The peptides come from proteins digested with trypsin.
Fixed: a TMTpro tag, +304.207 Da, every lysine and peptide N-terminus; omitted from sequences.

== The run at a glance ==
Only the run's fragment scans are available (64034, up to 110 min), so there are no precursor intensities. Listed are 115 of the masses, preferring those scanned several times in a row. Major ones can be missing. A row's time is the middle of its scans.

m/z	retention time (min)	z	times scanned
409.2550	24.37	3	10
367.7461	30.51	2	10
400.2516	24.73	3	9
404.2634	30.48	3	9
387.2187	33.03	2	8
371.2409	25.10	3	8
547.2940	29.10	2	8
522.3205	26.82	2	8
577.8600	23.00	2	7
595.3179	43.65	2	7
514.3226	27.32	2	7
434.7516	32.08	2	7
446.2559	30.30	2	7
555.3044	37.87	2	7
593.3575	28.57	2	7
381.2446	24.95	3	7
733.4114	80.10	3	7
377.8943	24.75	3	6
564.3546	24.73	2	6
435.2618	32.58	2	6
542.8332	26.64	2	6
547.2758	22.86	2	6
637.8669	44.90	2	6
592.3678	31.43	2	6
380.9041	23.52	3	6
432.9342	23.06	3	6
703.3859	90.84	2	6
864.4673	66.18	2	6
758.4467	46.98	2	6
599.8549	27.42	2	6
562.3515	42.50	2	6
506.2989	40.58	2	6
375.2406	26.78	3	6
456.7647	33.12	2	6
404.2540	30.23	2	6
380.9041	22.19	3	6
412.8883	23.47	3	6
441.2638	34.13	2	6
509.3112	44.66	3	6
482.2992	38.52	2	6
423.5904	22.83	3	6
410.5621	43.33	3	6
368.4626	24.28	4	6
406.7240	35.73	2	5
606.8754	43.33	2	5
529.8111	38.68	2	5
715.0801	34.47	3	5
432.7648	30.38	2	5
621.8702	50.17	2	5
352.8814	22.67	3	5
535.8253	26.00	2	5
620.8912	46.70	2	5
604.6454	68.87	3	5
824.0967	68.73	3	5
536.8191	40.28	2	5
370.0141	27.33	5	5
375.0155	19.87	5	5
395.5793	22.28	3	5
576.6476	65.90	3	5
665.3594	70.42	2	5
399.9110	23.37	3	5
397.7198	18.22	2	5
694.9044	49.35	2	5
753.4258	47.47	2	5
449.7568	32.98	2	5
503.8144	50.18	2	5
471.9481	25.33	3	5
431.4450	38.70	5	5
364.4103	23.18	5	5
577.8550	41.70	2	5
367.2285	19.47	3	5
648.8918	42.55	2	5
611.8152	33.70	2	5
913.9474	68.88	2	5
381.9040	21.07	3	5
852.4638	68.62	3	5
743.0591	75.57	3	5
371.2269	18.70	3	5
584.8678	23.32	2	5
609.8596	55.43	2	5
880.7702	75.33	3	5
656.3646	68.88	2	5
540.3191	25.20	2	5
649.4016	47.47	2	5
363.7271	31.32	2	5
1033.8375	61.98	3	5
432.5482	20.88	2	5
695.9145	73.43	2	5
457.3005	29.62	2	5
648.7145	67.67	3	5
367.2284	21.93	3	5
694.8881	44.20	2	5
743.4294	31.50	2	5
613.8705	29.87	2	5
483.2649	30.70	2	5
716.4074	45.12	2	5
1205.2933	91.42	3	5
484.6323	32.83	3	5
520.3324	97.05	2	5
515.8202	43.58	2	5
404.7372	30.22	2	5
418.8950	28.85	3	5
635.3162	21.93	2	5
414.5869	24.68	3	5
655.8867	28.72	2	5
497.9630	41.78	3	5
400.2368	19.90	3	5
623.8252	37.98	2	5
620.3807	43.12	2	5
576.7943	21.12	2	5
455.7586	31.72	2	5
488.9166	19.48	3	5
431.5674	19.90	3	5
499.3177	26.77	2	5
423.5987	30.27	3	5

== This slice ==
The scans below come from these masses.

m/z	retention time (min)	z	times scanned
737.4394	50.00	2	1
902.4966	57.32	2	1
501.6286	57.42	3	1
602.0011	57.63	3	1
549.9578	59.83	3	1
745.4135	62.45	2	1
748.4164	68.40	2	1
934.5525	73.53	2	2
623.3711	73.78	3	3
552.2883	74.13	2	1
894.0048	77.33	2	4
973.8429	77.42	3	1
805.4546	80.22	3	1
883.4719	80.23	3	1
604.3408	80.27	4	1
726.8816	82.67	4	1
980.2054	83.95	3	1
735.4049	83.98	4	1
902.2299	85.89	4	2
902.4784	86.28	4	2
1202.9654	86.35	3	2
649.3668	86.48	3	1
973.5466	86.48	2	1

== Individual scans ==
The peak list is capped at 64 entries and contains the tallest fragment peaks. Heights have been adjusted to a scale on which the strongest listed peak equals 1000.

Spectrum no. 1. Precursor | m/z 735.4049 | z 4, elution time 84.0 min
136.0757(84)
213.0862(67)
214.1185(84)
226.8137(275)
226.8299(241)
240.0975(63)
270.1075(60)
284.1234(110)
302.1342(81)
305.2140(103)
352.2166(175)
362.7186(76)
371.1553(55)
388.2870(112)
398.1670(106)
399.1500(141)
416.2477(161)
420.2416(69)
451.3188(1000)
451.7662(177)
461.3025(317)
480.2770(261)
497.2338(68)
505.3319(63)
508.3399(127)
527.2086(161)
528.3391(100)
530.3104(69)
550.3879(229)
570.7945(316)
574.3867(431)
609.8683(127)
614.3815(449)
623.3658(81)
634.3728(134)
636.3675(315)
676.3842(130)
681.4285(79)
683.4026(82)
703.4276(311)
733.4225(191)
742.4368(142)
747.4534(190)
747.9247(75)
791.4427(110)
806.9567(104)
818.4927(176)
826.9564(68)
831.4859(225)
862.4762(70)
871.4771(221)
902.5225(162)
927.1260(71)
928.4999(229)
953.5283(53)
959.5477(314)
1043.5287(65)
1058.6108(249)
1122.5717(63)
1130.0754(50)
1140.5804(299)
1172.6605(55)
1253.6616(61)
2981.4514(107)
Putative peptide: GVLEQAGVNVDSVILPDGEQYK
Reliability: confident, 99%
Matched peaks: 136.0757: Imm-Y | 213.0862: PD internal | 214.1185: VN internal | 270.1075: PDG internal | 284.1234: VDS-H2O internal | 302.1342: VDS internal | 305.2140: whole tag | 399.1500: PDGE internal | 451.3188: y(1) | 461.3025: b(2) | 527.2086: PDGEQ internal | 570.7945: y(7)^2 | 574.3867: b(3) | 614.3815: y(2) | 703.4276: b(4) | 742.4368: y(3) | 831.4859: b(5) | 871.4771: y(4) | 902.5225: b(6) | 928.4999: y(5) | 959.5477: b(7) | 1043.5287: y(6) | 1058.6108: b(8) | 1122.5717: y(7)-H2O | 1140.5804: y(7) | 1172.6605: b(9) | 1253.6616: y(8)

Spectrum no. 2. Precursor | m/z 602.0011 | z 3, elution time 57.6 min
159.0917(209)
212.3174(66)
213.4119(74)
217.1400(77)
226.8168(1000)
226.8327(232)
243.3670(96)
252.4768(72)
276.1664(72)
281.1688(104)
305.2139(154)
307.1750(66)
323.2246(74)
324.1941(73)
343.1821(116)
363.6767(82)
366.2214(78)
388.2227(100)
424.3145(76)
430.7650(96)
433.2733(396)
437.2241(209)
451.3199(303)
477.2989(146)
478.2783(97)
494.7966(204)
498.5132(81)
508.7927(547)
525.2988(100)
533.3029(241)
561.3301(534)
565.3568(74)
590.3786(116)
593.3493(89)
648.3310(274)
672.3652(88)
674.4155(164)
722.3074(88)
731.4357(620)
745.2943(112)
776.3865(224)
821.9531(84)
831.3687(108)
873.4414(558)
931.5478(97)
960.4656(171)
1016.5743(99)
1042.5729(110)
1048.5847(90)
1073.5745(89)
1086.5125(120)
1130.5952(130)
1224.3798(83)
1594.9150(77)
Putative peptide: QQLGLSPQDSLGTR
Reliability: confident, 99%
Matched peaks: 276.1664: y(2) | 305.2139: whole tag | 433.2733: b(1) | 437.2241: y(8)^2 | 533.3029: y(5) | 561.3301: b(2) | 648.3310: y(6) | 674.4155: b(3) | 731.4357: b(4) | 776.3865: y(7) | 873.4414: y(8) | 931.5478: b(6) | 960.4656: y(9)

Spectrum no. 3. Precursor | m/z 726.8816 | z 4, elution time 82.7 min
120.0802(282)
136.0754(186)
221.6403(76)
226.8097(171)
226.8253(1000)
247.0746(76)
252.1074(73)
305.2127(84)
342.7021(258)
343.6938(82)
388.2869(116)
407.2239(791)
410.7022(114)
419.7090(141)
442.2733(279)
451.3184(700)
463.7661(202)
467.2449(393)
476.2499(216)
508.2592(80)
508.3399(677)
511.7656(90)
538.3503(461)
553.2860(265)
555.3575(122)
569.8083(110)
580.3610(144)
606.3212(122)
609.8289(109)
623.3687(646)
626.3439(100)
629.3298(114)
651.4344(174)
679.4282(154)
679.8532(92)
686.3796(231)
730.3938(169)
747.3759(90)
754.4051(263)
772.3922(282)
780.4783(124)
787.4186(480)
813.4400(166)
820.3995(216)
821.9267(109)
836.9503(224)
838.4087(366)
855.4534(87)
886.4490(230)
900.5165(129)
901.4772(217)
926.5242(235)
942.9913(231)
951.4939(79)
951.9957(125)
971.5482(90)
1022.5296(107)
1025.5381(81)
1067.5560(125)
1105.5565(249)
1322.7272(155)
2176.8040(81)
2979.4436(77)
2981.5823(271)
Putative peptide: HLEQ(deam)LPDLAHNVETFTMDGK
Reliability: confident, 99%
Matched peaks: 120.0802: Imm-F | 221.6403: b(1)^2 | 247.0746: MD internal | 252.1074: HN internal | 305.2127: whole tag | 342.7021: b(3)^2 | 407.2239: b(4)^2 | 442.2733: b(1) | 451.3184: y(1) | 463.7661: b(5)^2 | 508.3399: y(2) | 555.3575: b(2) | 569.8083: b(7)^2 | 623.3687: y(3) | 626.3439: b(8)^2 | 730.3938: b(10)^2 | 754.4051: y(4) | 787.4186: b(11)^2 | 813.4400: b(4) | 836.9503: b(12)^2 | 855.4534: y(5) | 901.4772: b(13)^2 | 926.5242: b(5) | 942.9913: b(14)-H2O^2 | 951.9957: b(14)^2 | 1025.5381: b(15)^2 | 1322.7272: b(9)

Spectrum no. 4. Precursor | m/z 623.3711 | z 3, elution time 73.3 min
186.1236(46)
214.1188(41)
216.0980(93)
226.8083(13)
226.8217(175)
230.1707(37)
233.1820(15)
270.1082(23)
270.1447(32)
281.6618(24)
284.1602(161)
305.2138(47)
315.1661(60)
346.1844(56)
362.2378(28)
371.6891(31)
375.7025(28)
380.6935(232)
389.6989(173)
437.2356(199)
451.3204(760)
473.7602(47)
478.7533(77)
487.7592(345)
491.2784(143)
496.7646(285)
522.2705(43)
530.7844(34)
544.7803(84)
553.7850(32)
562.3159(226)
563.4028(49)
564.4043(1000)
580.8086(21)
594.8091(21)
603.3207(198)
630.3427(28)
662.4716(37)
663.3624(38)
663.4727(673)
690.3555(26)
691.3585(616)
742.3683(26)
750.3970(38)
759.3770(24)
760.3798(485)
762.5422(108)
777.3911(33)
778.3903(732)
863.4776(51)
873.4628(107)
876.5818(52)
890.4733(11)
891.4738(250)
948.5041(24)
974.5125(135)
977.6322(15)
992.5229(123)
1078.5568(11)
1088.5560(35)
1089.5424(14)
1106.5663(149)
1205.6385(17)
Putative peptide: GEAESLTNVVLK
Reliability: confident, 99%
Matched peaks: 186.1236: NV-CO internal | 214.1188: NV internal | 216.0980: TN internal | 305.2138: whole tag | 315.1661: TNV internal | 362.2378: b(1) | 451.3204: y(1) | 491.2784: b(2) | 562.3159: b(3) | 564.4043: y(2) | 663.3624: a(4) | 663.4727: y(3) | 691.3585: b(4) | 750.3970: a(5) | 760.3798: b(5)-H2O | 762.5422: y(4) | 778.3903: b(5) | 863.4776: a(6) | 873.4628: b(6)-H2O | 876.5818: y(5) | 891.4738: b(6) | 974.5125: b(7)-H2O | 977.6322: y(6) | 992.5229: b(7) | 1088.5560: b(8)-H2O | 1089.5424: b(8)-NH3 | 1106.5663: b(8) | 1205.6385: b(9)

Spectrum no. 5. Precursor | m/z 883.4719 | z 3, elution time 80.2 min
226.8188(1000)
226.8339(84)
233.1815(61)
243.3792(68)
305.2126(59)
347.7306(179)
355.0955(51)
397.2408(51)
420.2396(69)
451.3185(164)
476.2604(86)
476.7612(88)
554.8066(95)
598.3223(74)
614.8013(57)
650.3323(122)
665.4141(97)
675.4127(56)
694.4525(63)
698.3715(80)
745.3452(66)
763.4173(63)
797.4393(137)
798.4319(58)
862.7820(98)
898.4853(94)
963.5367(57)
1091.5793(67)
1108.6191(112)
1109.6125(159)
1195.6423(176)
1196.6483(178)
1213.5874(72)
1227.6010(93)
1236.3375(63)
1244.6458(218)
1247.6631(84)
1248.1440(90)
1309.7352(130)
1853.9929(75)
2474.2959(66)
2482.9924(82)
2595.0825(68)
Putative peptide: YETVTAEELLSPMADKSR
Reliability: probable, 90%
Matched peaks: 305.2126: whole tag | 347.7306: y(3)^2 | 554.8066: y(7)^2 | 598.3223: y(8)^2 | 694.4525: y(3) | 698.3715: b(3) | 797.4393: b(4) | 898.4853: b(5) | 1091.5793: y(7)-NH3 | 1108.6191: y(7) | 1195.6423: y(8) | 1196.6483: y(8) isotope | 1227.6010: b(8) | 2474.2959: b(17)

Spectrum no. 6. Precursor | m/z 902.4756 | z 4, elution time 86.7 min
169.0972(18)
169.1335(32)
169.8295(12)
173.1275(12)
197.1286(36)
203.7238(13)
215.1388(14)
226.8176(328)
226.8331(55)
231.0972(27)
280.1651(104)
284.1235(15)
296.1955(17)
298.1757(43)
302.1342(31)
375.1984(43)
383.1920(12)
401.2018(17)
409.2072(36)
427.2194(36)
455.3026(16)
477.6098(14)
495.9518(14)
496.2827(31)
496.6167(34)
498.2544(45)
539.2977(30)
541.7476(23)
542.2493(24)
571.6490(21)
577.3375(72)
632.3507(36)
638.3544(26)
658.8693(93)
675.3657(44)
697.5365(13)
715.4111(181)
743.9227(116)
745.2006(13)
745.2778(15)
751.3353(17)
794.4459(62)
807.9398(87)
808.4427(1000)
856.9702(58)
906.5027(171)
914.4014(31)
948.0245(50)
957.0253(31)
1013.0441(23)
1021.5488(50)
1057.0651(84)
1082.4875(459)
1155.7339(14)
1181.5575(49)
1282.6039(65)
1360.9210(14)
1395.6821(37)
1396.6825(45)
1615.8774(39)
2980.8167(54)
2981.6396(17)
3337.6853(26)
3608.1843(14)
Putative peptide: KTAEDYLGEPVTEAVITVPAYFNDAQ(deam)R
Reliability: probable, 95%
Matched peaks: 169.0972: PA internal | 169.1335: PV-CO internal | 197.1286: PV internal | 215.1388: IT internal | 231.0972: TE internal | 280.1651: PVT-H2O internal | 284.1235: GEP internal | 298.1757: PVT internal | 302.1342: TAE internal | 375.1984: y(3) | 383.1920: GEPV internal | 401.2018: VTEA internal | 427.2194: EPVT internal | 455.3026: b(3)^2 | 498.2544: PVTEA internal | 541.7476: y(9)^2 | 542.2493: y(9)^2 isotope | 577.3375: b(5)^2 | 658.8693: b(6)^2 | 715.4111: b(7)^2 | 743.9227: b(8)^2 | 751.3353: y(6) | 808.4427: b(9)^2 | 856.9702: b(10)^2 | 906.5027: b(11)^2 | 914.4014: y(7) | 948.0245: b(12)-H2O^2 | 957.0253: b(12)^2 | 1013.0441: b(13)-NH3^2 | 1021.5488: b(13)^2 | 1057.0651: b(14)^2 | 1082.4875: y(9) | 1181.5575: y(10) | 1282.6039: y(11) | 1395.6821: y(12) | 1396.6825: y(12) isotope | 1615.8774: b(9)

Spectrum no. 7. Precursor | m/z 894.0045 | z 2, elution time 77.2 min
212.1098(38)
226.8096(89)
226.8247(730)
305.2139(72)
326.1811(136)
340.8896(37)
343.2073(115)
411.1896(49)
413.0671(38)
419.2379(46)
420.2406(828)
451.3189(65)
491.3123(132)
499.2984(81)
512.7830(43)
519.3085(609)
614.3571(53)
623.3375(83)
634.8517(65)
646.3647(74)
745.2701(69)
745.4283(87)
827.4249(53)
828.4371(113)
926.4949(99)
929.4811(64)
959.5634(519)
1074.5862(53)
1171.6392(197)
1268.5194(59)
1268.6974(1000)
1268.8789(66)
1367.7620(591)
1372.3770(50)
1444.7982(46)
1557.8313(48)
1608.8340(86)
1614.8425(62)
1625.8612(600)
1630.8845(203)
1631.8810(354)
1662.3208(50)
Putative peptide: DVPPDTIVFGVPAR
Reliability: confident, 99%
Matched peaks: 305.2139: whole tag | 326.1811: y(3)-NH3 | 343.2073: y(3) | 420.2406: b(1) | 491.3123: a(2) | 499.2984: y(5) | 519.3085: b(2) | 623.3375: PPDTIV internal | 634.8517: y(12)^2 | 646.3647: y(6) | 745.4283: y(7) | 828.4371: b(5) | 929.4811: b(6) | 959.5634: y(9) | 1074.5862: y(10) | 1171.6392: y(11) | 1268.6974: y(12) | 1367.7620: y(13) | 1444.7982: b(11)

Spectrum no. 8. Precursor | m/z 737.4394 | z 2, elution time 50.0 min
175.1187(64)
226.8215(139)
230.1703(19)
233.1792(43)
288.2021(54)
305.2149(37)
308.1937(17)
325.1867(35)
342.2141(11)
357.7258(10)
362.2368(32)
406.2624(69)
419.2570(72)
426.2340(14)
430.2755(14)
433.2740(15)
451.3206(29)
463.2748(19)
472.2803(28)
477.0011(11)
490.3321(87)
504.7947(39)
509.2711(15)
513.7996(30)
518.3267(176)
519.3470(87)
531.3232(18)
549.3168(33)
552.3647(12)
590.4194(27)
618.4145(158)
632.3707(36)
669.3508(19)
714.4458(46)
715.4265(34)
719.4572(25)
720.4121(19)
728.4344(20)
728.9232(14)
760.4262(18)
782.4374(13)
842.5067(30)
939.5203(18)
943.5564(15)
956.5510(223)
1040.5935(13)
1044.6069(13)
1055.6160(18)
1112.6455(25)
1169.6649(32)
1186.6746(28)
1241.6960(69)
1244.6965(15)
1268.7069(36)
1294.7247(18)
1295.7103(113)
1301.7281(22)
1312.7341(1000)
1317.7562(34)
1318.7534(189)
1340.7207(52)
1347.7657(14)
Putative peptide: GGVPVQTTAAIR
Reliability: confident, 99%
Matched peaks: 175.1187: y(1) | 288.2021: y(2) | 305.2149: whole tag | 325.1867: PVQ internal | 342.2141: y(3)-NH3 | 362.2368: b(1) | 419.2570: b(2) | 426.2340: PVQT internal | 430.2755: y(4) | 490.3321: a(3) | 518.3267: b(3) | 531.3232: y(5) | 632.3707: y(6) | 714.4458: b(5) | 728.4344: precursor-H2O^2 | 728.9232: precursor-NH3^2 | 760.4262: y(7) | 842.5067: b(6) | 939.5203: y(9)-NH3 | 943.5564: b(7) | 956.5510: y(9) | 1044.6069: b(8) | 1055.6160: y(10) | 1112.6455: y(11) | 1169.6649: b(10)-NH3 | 1186.6746: b(10)

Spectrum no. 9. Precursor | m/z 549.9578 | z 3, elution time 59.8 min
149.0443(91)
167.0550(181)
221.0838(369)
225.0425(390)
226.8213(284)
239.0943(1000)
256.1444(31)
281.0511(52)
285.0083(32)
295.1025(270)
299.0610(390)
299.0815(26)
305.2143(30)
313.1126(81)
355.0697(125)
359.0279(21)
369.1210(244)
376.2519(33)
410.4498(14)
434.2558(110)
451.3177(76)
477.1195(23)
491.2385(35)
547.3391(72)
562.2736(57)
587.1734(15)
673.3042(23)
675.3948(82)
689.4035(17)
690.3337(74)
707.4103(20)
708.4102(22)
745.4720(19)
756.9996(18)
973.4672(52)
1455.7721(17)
Putative peptide: EIQPWQAGQMR
Reliability: probable, 90%
Matched peaks: 305.2143: whole tag | 434.2558: b(1) | 491.2385: y(4) | 547.3391: b(2) | 562.2736: y(5) | 673.3042: y(6)-NH3 | 675.3948: b(3) | 690.3337: y(6) | 973.4672: y(8)

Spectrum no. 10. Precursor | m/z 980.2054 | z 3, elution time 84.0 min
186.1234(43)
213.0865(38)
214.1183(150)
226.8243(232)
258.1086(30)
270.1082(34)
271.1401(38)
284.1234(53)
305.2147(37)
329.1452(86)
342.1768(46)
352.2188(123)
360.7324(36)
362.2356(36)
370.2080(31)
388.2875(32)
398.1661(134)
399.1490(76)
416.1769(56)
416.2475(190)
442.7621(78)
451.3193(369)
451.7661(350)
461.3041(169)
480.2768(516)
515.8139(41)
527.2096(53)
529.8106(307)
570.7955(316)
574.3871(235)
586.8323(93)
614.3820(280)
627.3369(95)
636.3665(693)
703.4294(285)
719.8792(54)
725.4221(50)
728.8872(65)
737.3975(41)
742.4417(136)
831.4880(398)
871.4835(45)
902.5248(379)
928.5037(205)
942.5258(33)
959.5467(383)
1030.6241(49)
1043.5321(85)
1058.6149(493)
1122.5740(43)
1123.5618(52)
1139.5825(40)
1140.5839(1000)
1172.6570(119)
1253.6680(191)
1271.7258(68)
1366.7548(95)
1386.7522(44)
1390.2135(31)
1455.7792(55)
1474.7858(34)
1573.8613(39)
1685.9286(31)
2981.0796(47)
The same neutral mass as scan 1, at another charge and at about the same time. Shared peaks include scan 1's y(2), y(3), y(4), y(5), y(6), y(7), y(7)^2 and y(8).
Putative peptide: GVLEQAGVNVDSVILPDGEQYK
Reliability: confident, 99%
Matched peaks: 186.1234: VN-CO internal | 213.0865: PD internal | 214.1183: VN internal | 258.1086: EQ internal | 270.1082: PDG internal | 271.1401: GVN internal | 305.2147: whole tag | 329.1452: EQA internal | 342.1768: AGVN internal | 362.2356: b(1) | 370.2080: GVNV internal | 399.1490: PDGE internal | 416.1769: NVDS internal | 451.3193: y(1) | 461.3041: b(2) | 527.2096: PDGEQ internal | 570.7955: y(7)^2 | 574.3871: b(3) | 614.3820: y(2) | 627.3369: y(8)^2 | 703.4294: b(4) | 742.4417: y(3) | 831.4880: b(5) | 871.4835: y(4) | 902.5248: b(6) | 928.5037: y(5) | 942.5258: b(7)-NH3 | 959.5467: b(7) | 1030.6241: a(8) | 1043.5321: y(6) | 1058.6149: b(8) | 1122.5740: y(7)-H2O | 1123.5618: y(7)-NH3 | 1140.5839: y(7) | 1172.6570: b(9) | 1253.6680: y(8) | 1271.7258: b(10) | 1366.7548: y(9) | 1386.7522: b(11) | 1455.7792: b(12)-H2O | 1685.9286: b(14)

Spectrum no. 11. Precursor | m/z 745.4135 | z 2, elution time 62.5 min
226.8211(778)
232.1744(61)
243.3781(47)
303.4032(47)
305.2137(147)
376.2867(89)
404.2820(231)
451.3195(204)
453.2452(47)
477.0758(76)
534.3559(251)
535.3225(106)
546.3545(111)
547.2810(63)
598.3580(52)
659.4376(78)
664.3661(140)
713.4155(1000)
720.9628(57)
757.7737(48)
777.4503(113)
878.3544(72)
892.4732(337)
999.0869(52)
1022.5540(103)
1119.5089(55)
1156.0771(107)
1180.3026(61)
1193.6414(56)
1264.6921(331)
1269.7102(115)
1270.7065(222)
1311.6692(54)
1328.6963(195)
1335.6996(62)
Putative peptide: VMELDM(ox)K
Reliability: confident, 99%
Matched peaks: 305.2137: whole tag | 376.2867: a(1) | 404.2820: b(1) | 451.3195: y(1) | 534.3559: y(2)-CH4SO | 535.3225: b(2) | 598.3580: y(2) | 664.3661: b(3) | 713.4155: precursor-CH4SO^2 | 777.4503: b(4) | 892.4732: b(5) | 1022.5540: y(6)-CH4SO

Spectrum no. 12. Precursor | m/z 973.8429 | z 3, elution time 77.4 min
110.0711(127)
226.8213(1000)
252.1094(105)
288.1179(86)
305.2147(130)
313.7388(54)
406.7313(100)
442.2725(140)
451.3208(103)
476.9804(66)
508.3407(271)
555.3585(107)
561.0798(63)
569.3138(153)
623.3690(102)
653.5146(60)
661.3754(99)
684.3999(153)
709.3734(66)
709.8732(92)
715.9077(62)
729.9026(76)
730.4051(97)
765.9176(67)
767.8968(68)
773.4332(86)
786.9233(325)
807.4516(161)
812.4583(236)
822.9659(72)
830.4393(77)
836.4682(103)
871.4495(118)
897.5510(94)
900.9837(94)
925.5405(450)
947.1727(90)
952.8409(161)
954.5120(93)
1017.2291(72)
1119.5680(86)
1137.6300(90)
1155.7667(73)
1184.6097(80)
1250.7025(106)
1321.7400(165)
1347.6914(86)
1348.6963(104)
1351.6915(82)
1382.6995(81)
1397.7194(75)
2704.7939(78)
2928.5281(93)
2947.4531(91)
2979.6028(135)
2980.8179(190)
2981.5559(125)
Against scan 3, this peptide measures about 15.01 Da heavier. The peaks in common include scan 3's b(1), b(2), y(1), y(2) and y(3).
Putative peptide: HLEQLPDLAHNVETFTM(ox)DGK
Reliability: confident, 99%
Matched peaks: 110.0711: Imm-H | 252.1094: HN internal | 305.2147: whole tag | 406.7313: b(4)^2 | 442.2725: b(1) | 451.3208: y(1) | 508.3407: y(2) | 555.3585: b(2) | 569.3138: b(7)^2 | 623.3690: y(3) | 661.3754: b(9)^2 | 684.3999: b(3) | 729.9026: b(10)^2 | 730.4051: b(10)^2 isotope | 786.9233: b(11)^2 | 807.4516: y(5)-CH4SO | 812.4583: b(4) | 836.4682: b(12)^2 | 871.4495: y(5) | 897.5510: a(5) | 900.9837: b(13)^2 | 925.5405: b(5) | 1119.5680: y(7) | 1137.6300: b(7) | 1184.6097: y(8)-CH4SO | 1250.7025: b(8) | 1321.7400: b(9) | 1347.6914: y(9) | 1348.6963: y(9) isotope | 1397.7194: y(10)-CH4SO

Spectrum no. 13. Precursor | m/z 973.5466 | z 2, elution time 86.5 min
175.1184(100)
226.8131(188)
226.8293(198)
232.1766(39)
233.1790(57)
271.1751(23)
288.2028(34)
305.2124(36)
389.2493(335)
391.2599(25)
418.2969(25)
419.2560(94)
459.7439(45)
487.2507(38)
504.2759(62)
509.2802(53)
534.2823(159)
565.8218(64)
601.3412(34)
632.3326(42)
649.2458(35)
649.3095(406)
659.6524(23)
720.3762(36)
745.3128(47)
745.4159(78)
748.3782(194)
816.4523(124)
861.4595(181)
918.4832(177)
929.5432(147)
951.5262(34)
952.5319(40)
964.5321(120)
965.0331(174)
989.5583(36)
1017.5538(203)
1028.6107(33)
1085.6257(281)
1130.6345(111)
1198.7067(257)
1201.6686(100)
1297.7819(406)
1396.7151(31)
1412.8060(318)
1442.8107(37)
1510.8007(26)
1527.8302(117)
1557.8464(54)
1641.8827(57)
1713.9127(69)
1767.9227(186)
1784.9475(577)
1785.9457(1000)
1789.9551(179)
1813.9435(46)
Putative peptide: NDDVLGVIALQDTLR
Reliability: likely, 65%
Alternative assignments: NDDVLGVLALQDTLR (unlikely, 35%)
These differ only by I and L, which have the same mass.
Matched peaks (best match): 175.1184: y(1) | 271.1751: y(2)-NH3 | 288.2028: y(2) | 305.2124: whole tag | 389.2493: y(3) | 391.2599: a(1) | 419.2560: b(1) | 487.2507: y(4)-NH3 | 504.2759: y(4) | 534.2823: b(2) | 632.3326: y(5) | 649.3095: b(3) | 745.4159: y(6) | 748.3782: b(4) | 816.4523: y(7) | 861.4595: b(5) | 918.4832: b(6) | 929.5432: y(8) | 964.5321: precursor-H2O^2 | 965.0331: precursor-NH3^2 | 989.5583: a(7) | 1017.5538: b(7) | 1028.6107: y(9) | 1085.6257: y(10) | 1130.6345: b(8) | 1198.7067: y(11) | 1201.6686: b(9) | 1297.7819: y(12) | 1412.8060: y(13) | 1442.8107: b(11) | 1510.8007: y(14)-NH3 | 1527.8302: y(14) | 1557.8464: b(12)

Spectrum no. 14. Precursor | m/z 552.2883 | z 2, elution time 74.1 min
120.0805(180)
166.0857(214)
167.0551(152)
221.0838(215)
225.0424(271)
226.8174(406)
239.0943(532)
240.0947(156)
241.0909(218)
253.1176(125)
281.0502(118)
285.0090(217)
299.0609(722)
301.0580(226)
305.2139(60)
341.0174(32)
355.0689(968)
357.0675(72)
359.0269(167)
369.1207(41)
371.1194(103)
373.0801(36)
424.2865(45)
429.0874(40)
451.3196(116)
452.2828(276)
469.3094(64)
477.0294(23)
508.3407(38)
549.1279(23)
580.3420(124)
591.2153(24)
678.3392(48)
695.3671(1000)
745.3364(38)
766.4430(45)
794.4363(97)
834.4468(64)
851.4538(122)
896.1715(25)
Putative peptide: FQDVGSF
Reliability: confident, 99%
Matched peaks: 120.0805: Imm-F | 166.0857: y(1) | 253.1176: y(2) | 305.2139: whole tag | 424.2865: a(1) | 452.2828: b(1) | 580.3420: b(2) | 678.3392: b(3)-NH3 | 695.3671: b(3) | 766.4430: a(4) | 794.4363: b(4) | 851.4538: b(5)

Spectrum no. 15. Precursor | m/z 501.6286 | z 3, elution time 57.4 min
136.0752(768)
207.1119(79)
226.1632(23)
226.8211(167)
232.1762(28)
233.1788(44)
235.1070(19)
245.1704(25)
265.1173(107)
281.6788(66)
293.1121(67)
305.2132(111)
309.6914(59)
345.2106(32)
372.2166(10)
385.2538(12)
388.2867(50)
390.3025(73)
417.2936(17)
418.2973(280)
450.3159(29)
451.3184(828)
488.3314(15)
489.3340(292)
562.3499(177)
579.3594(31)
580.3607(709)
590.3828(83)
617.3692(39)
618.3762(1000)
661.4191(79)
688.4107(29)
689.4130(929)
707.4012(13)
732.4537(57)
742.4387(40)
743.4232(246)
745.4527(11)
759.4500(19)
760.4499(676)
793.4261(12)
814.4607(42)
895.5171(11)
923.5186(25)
Putative peptide: LAEAAYEK
Reliability: confident, 99%
Matched peaks: 136.0752: Imm-Y | 207.1119: AY-CO internal | 226.1632: y(1)^2 | 235.1070: AY internal | 265.1173: YE-CO internal | 281.6788: y(2)-H2O^2 | 293.1121: YE internal | 305.2132: whole tag | 372.2166: y(3)^2 | 390.3025: a(1) | 418.2973: b(1) | 451.3184: y(1) | 489.3340: b(2) | 562.3499: y(2)-H2O | 580.3607: y(2) | 590.3828: a(3) | 618.3762: b(3) | 661.4191: a(4) | 689.4130: b(4) | 732.4537: a(5) | 742.4387: b(5)-H2O | 743.4232: y(3) | 760.4499: b(5) | 814.4607: y(4) | 895.5171: a(6) | 923.5186: b(6)

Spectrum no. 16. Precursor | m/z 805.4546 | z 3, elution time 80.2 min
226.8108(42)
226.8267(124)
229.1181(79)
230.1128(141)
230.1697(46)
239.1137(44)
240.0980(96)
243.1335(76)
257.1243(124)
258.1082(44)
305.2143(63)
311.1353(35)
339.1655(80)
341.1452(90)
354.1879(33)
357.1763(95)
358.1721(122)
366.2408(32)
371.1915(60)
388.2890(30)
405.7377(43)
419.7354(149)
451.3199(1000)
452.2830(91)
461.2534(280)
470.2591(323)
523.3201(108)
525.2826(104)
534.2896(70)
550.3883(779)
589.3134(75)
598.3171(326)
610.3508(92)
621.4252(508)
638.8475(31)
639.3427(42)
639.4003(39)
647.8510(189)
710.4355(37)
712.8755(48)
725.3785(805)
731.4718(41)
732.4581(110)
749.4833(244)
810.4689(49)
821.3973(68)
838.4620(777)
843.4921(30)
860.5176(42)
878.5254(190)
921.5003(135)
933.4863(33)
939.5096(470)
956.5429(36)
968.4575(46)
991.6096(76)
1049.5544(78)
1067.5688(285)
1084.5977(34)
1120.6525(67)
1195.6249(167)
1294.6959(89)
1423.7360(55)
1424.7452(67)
Putative peptide: FASDITQQVELEQAVK
Reliability: confident, 99%
Matched peaks: 229.1181: DI internal | 230.1128: TQ internal | 240.0980: EQ-H2O internal | 243.1335: EL internal | 257.1243: QQ internal | 258.1082: EQ internal | 305.2143: whole tag | 339.1655: QVE-H2O internal | 357.1763: QVE internal | 358.1721: TQQ internal | 371.1915: LEQ internal | 451.3199: y(1) | 452.2830: b(1) | 470.2591: QVEL internal | 523.3201: b(2) | 550.3883: y(2) | 610.3508: b(3) | 621.4252: y(3) | 725.3785: b(4) | 731.4718: y(4)-H2O | 732.4581: y(4)-NH3 | 749.4833: y(4) | 810.4689: a(5) | 838.4620: b(5) | 860.5176: y(5)-H2O | 878.5254: y(5) | 921.5003: b(6)-H2O | 939.5096: b(6) | 991.6096: y(6) | 1049.5544: b(7)-H2O | 1067.5688: b(7) | 1120.6525: y(7) | 1195.6249: b(8) | 1294.6959: b(9) | 1423.7360: b(10) | 1424.7452: b(10) isotope

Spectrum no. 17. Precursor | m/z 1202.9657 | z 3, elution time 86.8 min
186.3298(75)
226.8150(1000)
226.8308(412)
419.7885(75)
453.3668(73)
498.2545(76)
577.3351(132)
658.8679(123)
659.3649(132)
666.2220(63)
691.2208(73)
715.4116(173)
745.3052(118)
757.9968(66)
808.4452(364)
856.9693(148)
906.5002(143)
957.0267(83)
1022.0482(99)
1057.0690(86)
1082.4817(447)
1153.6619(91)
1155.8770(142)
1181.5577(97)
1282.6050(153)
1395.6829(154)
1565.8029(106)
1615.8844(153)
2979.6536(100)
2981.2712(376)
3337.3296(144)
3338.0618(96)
Putative peptide: KTAEDYLGEPVTEAVITVPAYFNDAQ(deam)R
Reliability: possible, 50%
Alternative assignments: KTAEDYLGEPVTEAVITVPAYFN(deam)DAQR (possible, 40%)
Localization is not certain.
Matched peaks (best match): 419.7885: b(2)^2 | 498.2545: PVTEA internal | 577.3351: b(5)^2 | 658.8679: b(6)^2 | 659.3649: b(6)^2 isotope | 715.4116: b(7)^2 | 808.4452: b(9)^2 | 856.9693: b(10)^2 | 906.5002: b(11)^2 | 957.0267: b(12)^2 | 1057.0690: b(14)^2 | 1082.4817: y(9) | 1153.6619: b(5) | 1181.5577: y(10) | 1282.6050: y(11) | 1395.6829: y(12) | 1565.8029: y(14) | 1615.8844: b(9)

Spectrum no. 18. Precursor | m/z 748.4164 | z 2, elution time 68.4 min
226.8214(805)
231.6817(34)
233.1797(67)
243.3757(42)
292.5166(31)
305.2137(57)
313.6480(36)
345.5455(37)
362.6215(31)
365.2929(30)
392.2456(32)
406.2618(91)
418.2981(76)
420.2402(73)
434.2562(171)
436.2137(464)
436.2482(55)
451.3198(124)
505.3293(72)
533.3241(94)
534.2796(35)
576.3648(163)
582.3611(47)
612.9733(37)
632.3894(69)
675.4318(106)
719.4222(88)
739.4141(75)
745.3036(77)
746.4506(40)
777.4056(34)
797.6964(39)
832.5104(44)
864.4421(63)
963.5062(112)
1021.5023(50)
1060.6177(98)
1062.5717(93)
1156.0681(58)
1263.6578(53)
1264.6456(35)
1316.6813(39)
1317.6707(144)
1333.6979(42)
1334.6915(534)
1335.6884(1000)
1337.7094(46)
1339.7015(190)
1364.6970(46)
Putative peptide: EVVSILDSSSR
Reliability: confident, 99%
Matched peaks: 305.2137: whole tag | 406.2618: a(1) | 434.2562: b(1) | 436.2137: y(4) | 505.3293: a(2) | 533.3241: b(2) | 632.3894: b(3) | 719.4222: b(4) | 739.4141: precursor-H2O^2 | 777.4056: y(7) | 832.5104: b(5) | 864.4421: y(8) | 963.5062: y(9) | 1060.6177: b(7) | 1062.5717: y(10)

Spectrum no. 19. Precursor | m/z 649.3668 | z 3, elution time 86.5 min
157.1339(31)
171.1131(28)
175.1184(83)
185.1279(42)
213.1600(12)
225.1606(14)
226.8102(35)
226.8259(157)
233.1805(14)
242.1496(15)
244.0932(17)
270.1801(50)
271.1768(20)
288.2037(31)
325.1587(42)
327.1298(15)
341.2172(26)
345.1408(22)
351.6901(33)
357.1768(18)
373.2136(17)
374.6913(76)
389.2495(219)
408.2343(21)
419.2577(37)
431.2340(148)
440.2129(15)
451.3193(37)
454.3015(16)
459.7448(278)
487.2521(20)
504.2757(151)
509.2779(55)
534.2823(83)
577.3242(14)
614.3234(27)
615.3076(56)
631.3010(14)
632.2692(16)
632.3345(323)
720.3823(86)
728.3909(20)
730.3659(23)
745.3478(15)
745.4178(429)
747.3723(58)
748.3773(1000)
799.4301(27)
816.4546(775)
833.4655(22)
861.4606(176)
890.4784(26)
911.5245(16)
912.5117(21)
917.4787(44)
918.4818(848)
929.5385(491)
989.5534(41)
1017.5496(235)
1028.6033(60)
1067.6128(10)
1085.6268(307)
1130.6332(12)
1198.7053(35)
Putative peptide: NDDVLGVIALQDTLR
Reliability: likely, 65%
Alternative assignments: NDDVLGVLALQDTLR (unlikely, 35%)
These differ only by I and L, which have the same mass.
Matched peaks (best match): 157.1339: IA-CO internal | 171.1131: LG internal | 175.1184: y(1) | 185.1279: IA internal | 213.1600: VL internal | 242.1496: LQ internal | 244.0932: QD internal | 270.1801: VLG internal | 271.1768: y(2)-NH3 | 288.2037: y(2) | 327.1298: QDT-H2O internal | 341.2172: GVIA internal | 345.1408: QDT internal | 357.1768: LQD internal | 373.2136: y(6)^2 | 389.2495: y(3) | 419.2577: b(1) | 487.2521: y(4)-NH3 | 504.2757: y(4) | 534.2823: b(2) | 614.3234: y(5)-H2O | 615.3076: y(5)-NH3 | 631.3010: b(3)-H2O | 632.3345: y(5) | 720.3823: a(4) | 728.3909: y(6)-NH3 | 730.3659: b(4)-H2O | 745.4178: y(6) | 748.3773: b(4) | 799.4301: y(7)-NH3 | 816.4546: y(7) | 833.4655: a(5) | 861.4606: b(5) | 911.5245: y(8)-H2O | 912.5117: y(8)-NH3 | 918.4818: b(6) | 929.5385: y(8) | 989.5534: a(7) | 1017.5496: b(7) | 1028.6033: y(9) | 1067.6128: y(10)-H2O | 1085.6268: y(10) | 1130.6332: b(8) | 1198.7053: y(11)

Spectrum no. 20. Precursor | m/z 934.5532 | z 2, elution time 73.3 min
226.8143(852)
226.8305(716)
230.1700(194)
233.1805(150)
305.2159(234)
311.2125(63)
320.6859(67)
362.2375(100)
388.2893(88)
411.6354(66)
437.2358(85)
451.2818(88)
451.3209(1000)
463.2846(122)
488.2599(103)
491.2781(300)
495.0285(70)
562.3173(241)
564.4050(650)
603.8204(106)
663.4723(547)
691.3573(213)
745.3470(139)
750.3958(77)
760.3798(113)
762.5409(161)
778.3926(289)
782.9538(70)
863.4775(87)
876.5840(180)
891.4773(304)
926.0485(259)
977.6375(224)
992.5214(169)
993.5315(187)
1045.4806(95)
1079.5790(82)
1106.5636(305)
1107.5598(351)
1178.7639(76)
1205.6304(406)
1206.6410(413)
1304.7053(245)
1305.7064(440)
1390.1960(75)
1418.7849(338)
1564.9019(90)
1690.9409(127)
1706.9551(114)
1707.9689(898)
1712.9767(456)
Same neutral mass as scan 4, at another charge and at about the same time. The peaks in common include scan 4's b(8), b(9), y(1), y(2), y(3), y(4), y(5) and y(6).
Putative peptide: GEAESLTNVVLK
Reliability: confident, 99%
Matched peaks: 305.2159: whole tag | 362.2375: b(1) | 451.3209: y(1) | 463.2846: a(2) | 491.2781: b(2) | 562.3173: b(3) | 564.4050: y(2) | 663.4723: y(3) | 691.3573: b(4) | 750.3958: a(5) | 760.3798: b(5)-H2O | 762.5409: y(4) | 778.3926: b(5) | 863.4775: a(6) | 876.5840: y(5) | 891.4773: b(6) | 926.0485: precursor-NH3^2 | 977.6375: y(6) | 992.5214: b(7) | 993.5315: b(7) isotope | 1106.5636: b(8) | 1107.5598: b(8) isotope | 1205.6304: b(9) | 1206.6410: b(9) isotope | 1304.7053: b(10)

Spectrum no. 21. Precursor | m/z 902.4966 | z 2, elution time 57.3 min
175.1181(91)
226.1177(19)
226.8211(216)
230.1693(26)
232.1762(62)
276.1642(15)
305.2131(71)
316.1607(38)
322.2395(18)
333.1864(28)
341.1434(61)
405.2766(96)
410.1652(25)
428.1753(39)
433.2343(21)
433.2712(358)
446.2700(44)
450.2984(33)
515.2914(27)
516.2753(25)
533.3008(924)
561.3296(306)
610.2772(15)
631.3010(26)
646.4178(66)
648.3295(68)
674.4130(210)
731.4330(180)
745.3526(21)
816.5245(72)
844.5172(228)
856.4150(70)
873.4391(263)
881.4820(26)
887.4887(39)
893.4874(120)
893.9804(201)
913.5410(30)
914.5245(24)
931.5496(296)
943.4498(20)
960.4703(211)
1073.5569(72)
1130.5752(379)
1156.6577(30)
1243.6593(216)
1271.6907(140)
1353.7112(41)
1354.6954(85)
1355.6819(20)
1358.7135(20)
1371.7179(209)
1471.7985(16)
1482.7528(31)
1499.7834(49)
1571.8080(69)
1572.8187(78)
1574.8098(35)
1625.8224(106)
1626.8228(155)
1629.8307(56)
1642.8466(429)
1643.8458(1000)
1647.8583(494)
Same neutral mass as scan 2, in a different charge state and at about the same time. Shared peaks include that scan's b(3), b(4), b(6), y(2), y(5), y(6), y(8) and y(9).
Putative peptide: QQLGLSPQDSLGTR
Reliability: confident, 99%
Matched peaks: 175.1181: y(1) | 226.1177: PQ internal | 276.1642: y(2) | 305.2131: whole tag | 316.1607: y(3)-NH3 | 333.1864: y(3) | 341.1434: PQD internal | 405.2766: a(1) | 428.1753: SPQD internal | 433.2712: b(1) | 446.2700: y(4) | 515.2914: y(5)-H2O | 516.2753: y(5)-NH3 | 533.3008: y(5) | 561.3296: b(2) | 631.3010: y(6)-NH3 | 646.4178: a(3) | 648.3295: y(6) | 674.4130: b(3) | 731.4330: b(4) | 816.5245: a(5) | 844.5172: b(5) | 856.4150: y(8)-NH3 | 873.4391: y(8) | 893.4874: precursor-H2O^2 | 893.9804: precursor-NH3^2 | 913.5410: b(6)-H2O | 914.5245: b(6)-NH3 | 931.5496: b(6) | 943.4498: y(9)-NH3 | 960.4703: y(9) | 1073.5569: y(10) | 1130.5752: y(11) | 1156.6577: b(8) | 1243.6593: y(12) | 1271.6907: b(9) | 1353.7112: y(13)-H2O | 1354.6954: y(13)-NH3 | 1358.7135: b(10) | 1371.7179: y(13) | 1471.7985: b(11)

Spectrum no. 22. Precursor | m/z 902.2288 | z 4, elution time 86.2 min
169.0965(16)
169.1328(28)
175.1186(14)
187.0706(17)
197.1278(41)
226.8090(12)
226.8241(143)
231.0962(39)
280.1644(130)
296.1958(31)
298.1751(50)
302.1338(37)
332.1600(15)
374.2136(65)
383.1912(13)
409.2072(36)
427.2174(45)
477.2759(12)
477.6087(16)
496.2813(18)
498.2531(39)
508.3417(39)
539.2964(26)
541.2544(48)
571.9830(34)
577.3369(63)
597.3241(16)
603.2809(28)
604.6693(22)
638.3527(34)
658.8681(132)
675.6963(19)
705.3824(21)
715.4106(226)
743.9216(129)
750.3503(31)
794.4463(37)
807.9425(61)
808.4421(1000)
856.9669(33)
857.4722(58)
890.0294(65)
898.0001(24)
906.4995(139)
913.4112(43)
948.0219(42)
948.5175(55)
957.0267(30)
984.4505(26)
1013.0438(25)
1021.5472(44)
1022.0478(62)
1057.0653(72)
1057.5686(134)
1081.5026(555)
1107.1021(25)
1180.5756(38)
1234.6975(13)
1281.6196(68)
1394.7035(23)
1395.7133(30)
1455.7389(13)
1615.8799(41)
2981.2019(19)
Relative to scan 6, this peptide measures about 0.99 Da lighter. Recurring here: scan 6's b(8)^2, b(9), b(9)^2, b(10)^2, b(11)^2, b(12)^2, b(13)^2 and b(14)^2. Moved by the same mass, divided by the ion's charge: scan 6's y(3) to 374.2136, y(6) to 750.3503, y(7) to 913.4112, y(9) to 1081.5026, y(9)^2 to 541.2544.
Putative peptide: KTAEDYLGEPVTEAVITVPAYFNDAQR
Reliability: confident, 99%
Matched peaks: 169.0965: PA internal | 169.1328: PV-CO internal | 175.1186: y(1) | 187.0706: GE internal | 197.1278: PV internal | 231.0962: TE internal | 280.1644: PVT-H2O internal | 298.1751: PVT internal | 302.1338: TAE internal | 332.1600: PAY internal | 374.2136: y(3) | 383.1912: GEPV internal | 427.2174: EPVT internal | 498.2531: PVTEA internal | 541.2544: y(9)^2 | 577.3369: b(5)^2 | 597.3241: PVTEAV internal | 603.2809: y(5) | 658.8681: b(6)^2 | 715.4106: b(7)^2 | 743.9216: b(8)^2 | 750.3503: y(6) | 808.4421: b(9)^2 | 856.9669: b(10)^2 | 857.4722: b(10)^2 isotope | 906.4995: b(11)^2 | 913.4112: y(7) | 948.0219: b(12)-H2O^2 | 948.5175: b(12)-NH3^2 | 957.0267: b(12)^2 | 984.4505: y(8) | 1021.5472: b(13)^2 | 1022.0478: b(13)^2 isotope | 1057.0653: b(14)^2 | 1057.5686: b(14)^2 isotope | 1081.5026: y(9) | 1180.5756: y(10) | 1281.6196: y(11) | 1394.7035: y(12) | 1395.7133: y(12) isotope | 1615.8799: b(9)

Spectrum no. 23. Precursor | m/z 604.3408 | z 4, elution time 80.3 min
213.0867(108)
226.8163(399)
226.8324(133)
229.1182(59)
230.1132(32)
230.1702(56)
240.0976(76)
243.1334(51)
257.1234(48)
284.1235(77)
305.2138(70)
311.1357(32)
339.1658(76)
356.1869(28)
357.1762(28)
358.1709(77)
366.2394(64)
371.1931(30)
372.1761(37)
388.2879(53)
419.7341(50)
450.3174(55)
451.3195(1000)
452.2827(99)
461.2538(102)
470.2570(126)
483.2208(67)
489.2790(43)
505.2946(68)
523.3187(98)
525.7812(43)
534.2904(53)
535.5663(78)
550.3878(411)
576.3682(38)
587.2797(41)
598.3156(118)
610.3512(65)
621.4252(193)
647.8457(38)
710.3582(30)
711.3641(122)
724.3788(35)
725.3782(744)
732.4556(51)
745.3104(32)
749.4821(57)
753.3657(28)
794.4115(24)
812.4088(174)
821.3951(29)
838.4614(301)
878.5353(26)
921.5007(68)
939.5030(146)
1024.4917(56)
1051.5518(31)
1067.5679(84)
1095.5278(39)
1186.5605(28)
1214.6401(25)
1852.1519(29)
The same neutral mass as scan 16, at another charge and at about the same time. Shared peaks include scan 16's b(4), b(5), b(6), b(7), y(1), y(2), y(3) and y(4).
Putative peptide: FASDITQQVELEQAVK
Reliability: confident, 99%
Matched peaks: 229.1182: DI internal | 230.1132: TQ internal | 243.1334: EL internal | 257.1234: QQ internal | 305.2138: whole tag | 339.1658: QVE-H2O internal | 357.1762: QVE internal | 358.1709: TQQ internal | 371.1931: LEQ internal | 372.1761: ELE internal | 451.3195: y(1) | 452.2827: b(1) | 470.2570: QVEL internal | 523.3187: b(2) | 550.3878: y(2) | 610.3512: b(3) | 621.4252: y(3) | 725.3782: b(4) | 732.4556: y(4)-NH3 | 749.4821: y(4) | 838.4614: b(5) | 921.5007: b(6)-H2O | 939.5030: b(6) | 1067.5679: b(7)

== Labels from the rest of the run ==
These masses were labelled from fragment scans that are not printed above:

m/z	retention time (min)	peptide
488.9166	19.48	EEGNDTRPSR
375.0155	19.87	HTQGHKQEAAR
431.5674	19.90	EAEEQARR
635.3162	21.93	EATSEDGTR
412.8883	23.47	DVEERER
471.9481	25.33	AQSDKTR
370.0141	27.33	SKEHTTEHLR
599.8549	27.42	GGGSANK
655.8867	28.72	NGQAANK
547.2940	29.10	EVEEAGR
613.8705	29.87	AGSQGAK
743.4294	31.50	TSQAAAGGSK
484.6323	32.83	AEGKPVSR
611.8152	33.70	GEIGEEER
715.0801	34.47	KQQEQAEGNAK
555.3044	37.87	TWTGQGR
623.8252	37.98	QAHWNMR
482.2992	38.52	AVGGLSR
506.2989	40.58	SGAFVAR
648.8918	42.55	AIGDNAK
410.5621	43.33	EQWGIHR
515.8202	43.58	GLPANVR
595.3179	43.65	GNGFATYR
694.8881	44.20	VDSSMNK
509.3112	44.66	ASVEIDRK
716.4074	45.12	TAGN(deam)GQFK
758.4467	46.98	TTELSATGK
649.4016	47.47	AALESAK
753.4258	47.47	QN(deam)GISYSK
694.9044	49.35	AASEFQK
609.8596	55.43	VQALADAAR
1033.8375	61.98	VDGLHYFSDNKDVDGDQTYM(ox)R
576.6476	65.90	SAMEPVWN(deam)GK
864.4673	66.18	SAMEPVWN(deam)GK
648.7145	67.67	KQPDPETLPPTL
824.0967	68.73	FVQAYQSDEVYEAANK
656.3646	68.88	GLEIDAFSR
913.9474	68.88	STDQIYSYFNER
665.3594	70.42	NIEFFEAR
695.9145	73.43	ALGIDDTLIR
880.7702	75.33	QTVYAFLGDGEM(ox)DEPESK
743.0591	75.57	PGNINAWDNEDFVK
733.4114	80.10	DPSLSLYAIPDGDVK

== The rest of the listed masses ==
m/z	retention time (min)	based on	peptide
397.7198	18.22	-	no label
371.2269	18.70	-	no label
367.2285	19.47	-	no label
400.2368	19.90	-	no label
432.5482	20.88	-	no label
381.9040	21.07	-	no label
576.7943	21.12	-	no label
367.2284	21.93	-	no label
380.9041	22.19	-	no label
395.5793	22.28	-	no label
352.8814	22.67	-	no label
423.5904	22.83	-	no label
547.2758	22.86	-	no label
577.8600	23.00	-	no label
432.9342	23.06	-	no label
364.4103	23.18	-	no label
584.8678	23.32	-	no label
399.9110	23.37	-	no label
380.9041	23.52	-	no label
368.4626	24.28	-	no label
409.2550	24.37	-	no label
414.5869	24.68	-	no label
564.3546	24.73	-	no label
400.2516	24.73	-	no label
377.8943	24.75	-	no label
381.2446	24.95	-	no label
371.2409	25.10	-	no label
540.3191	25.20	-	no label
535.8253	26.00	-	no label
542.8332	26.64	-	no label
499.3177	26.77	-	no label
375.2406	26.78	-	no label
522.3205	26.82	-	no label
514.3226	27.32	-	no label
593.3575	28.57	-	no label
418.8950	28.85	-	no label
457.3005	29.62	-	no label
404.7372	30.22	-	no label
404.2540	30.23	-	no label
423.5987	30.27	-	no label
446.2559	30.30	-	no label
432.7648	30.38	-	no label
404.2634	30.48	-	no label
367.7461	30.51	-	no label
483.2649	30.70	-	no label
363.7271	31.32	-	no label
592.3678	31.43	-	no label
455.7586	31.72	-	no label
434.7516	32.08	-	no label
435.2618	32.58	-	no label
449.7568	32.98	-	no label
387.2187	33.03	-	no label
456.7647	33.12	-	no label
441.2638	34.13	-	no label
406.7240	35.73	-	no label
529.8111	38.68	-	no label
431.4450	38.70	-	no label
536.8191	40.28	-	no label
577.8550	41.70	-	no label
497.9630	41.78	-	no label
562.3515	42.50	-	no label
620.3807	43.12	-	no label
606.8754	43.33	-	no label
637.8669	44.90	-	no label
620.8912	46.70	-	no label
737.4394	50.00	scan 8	GGVPVQTTAAIR
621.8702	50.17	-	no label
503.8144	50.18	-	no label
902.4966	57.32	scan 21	QQLGLSPQDSLGTR
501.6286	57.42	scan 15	LAEAAYEK
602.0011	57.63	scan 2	QQLGLSPQDSLGTR
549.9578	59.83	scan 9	EIQPWQAGQMR
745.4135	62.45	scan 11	VMELDM(ox)K
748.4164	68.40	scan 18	EVVSILDSSSR
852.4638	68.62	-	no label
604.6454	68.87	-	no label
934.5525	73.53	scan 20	GEAESLTNVVLK
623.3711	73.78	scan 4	GEAESLTNVVLK
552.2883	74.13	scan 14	FQDVGSF
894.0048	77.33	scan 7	DVPPDTIVFGVPAR
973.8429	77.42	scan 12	HLEQLPDLAHNVETFTM(ox)DGK
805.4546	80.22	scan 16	FASDITQQVELEQAVK
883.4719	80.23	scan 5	YETVTAEELLSPMADKSR
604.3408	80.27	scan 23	FASDITQQVELEQAVK
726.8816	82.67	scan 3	HLEQ(deam)LPDLAHNVETFTMDGK
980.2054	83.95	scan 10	GVLEQAGVNVDSVILPDGEQYK
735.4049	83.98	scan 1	GVLEQAGVNVDSVILPDGEQYK
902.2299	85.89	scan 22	KTAEDYLGEPVTEAVITVPAYFNDAQR
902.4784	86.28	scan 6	KTAEDYLGEPVTEAVITVPAYFNDAQ(deam)R
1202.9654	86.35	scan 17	KTAEDYLGEPVTEAVITVPAYFNDAQ(deam)R (site uncertain)
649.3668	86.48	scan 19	NDDVLGVIALQDTLR (I or L uncertain)
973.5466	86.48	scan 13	NDDVLGVIALQDTLR (I or L uncertain)
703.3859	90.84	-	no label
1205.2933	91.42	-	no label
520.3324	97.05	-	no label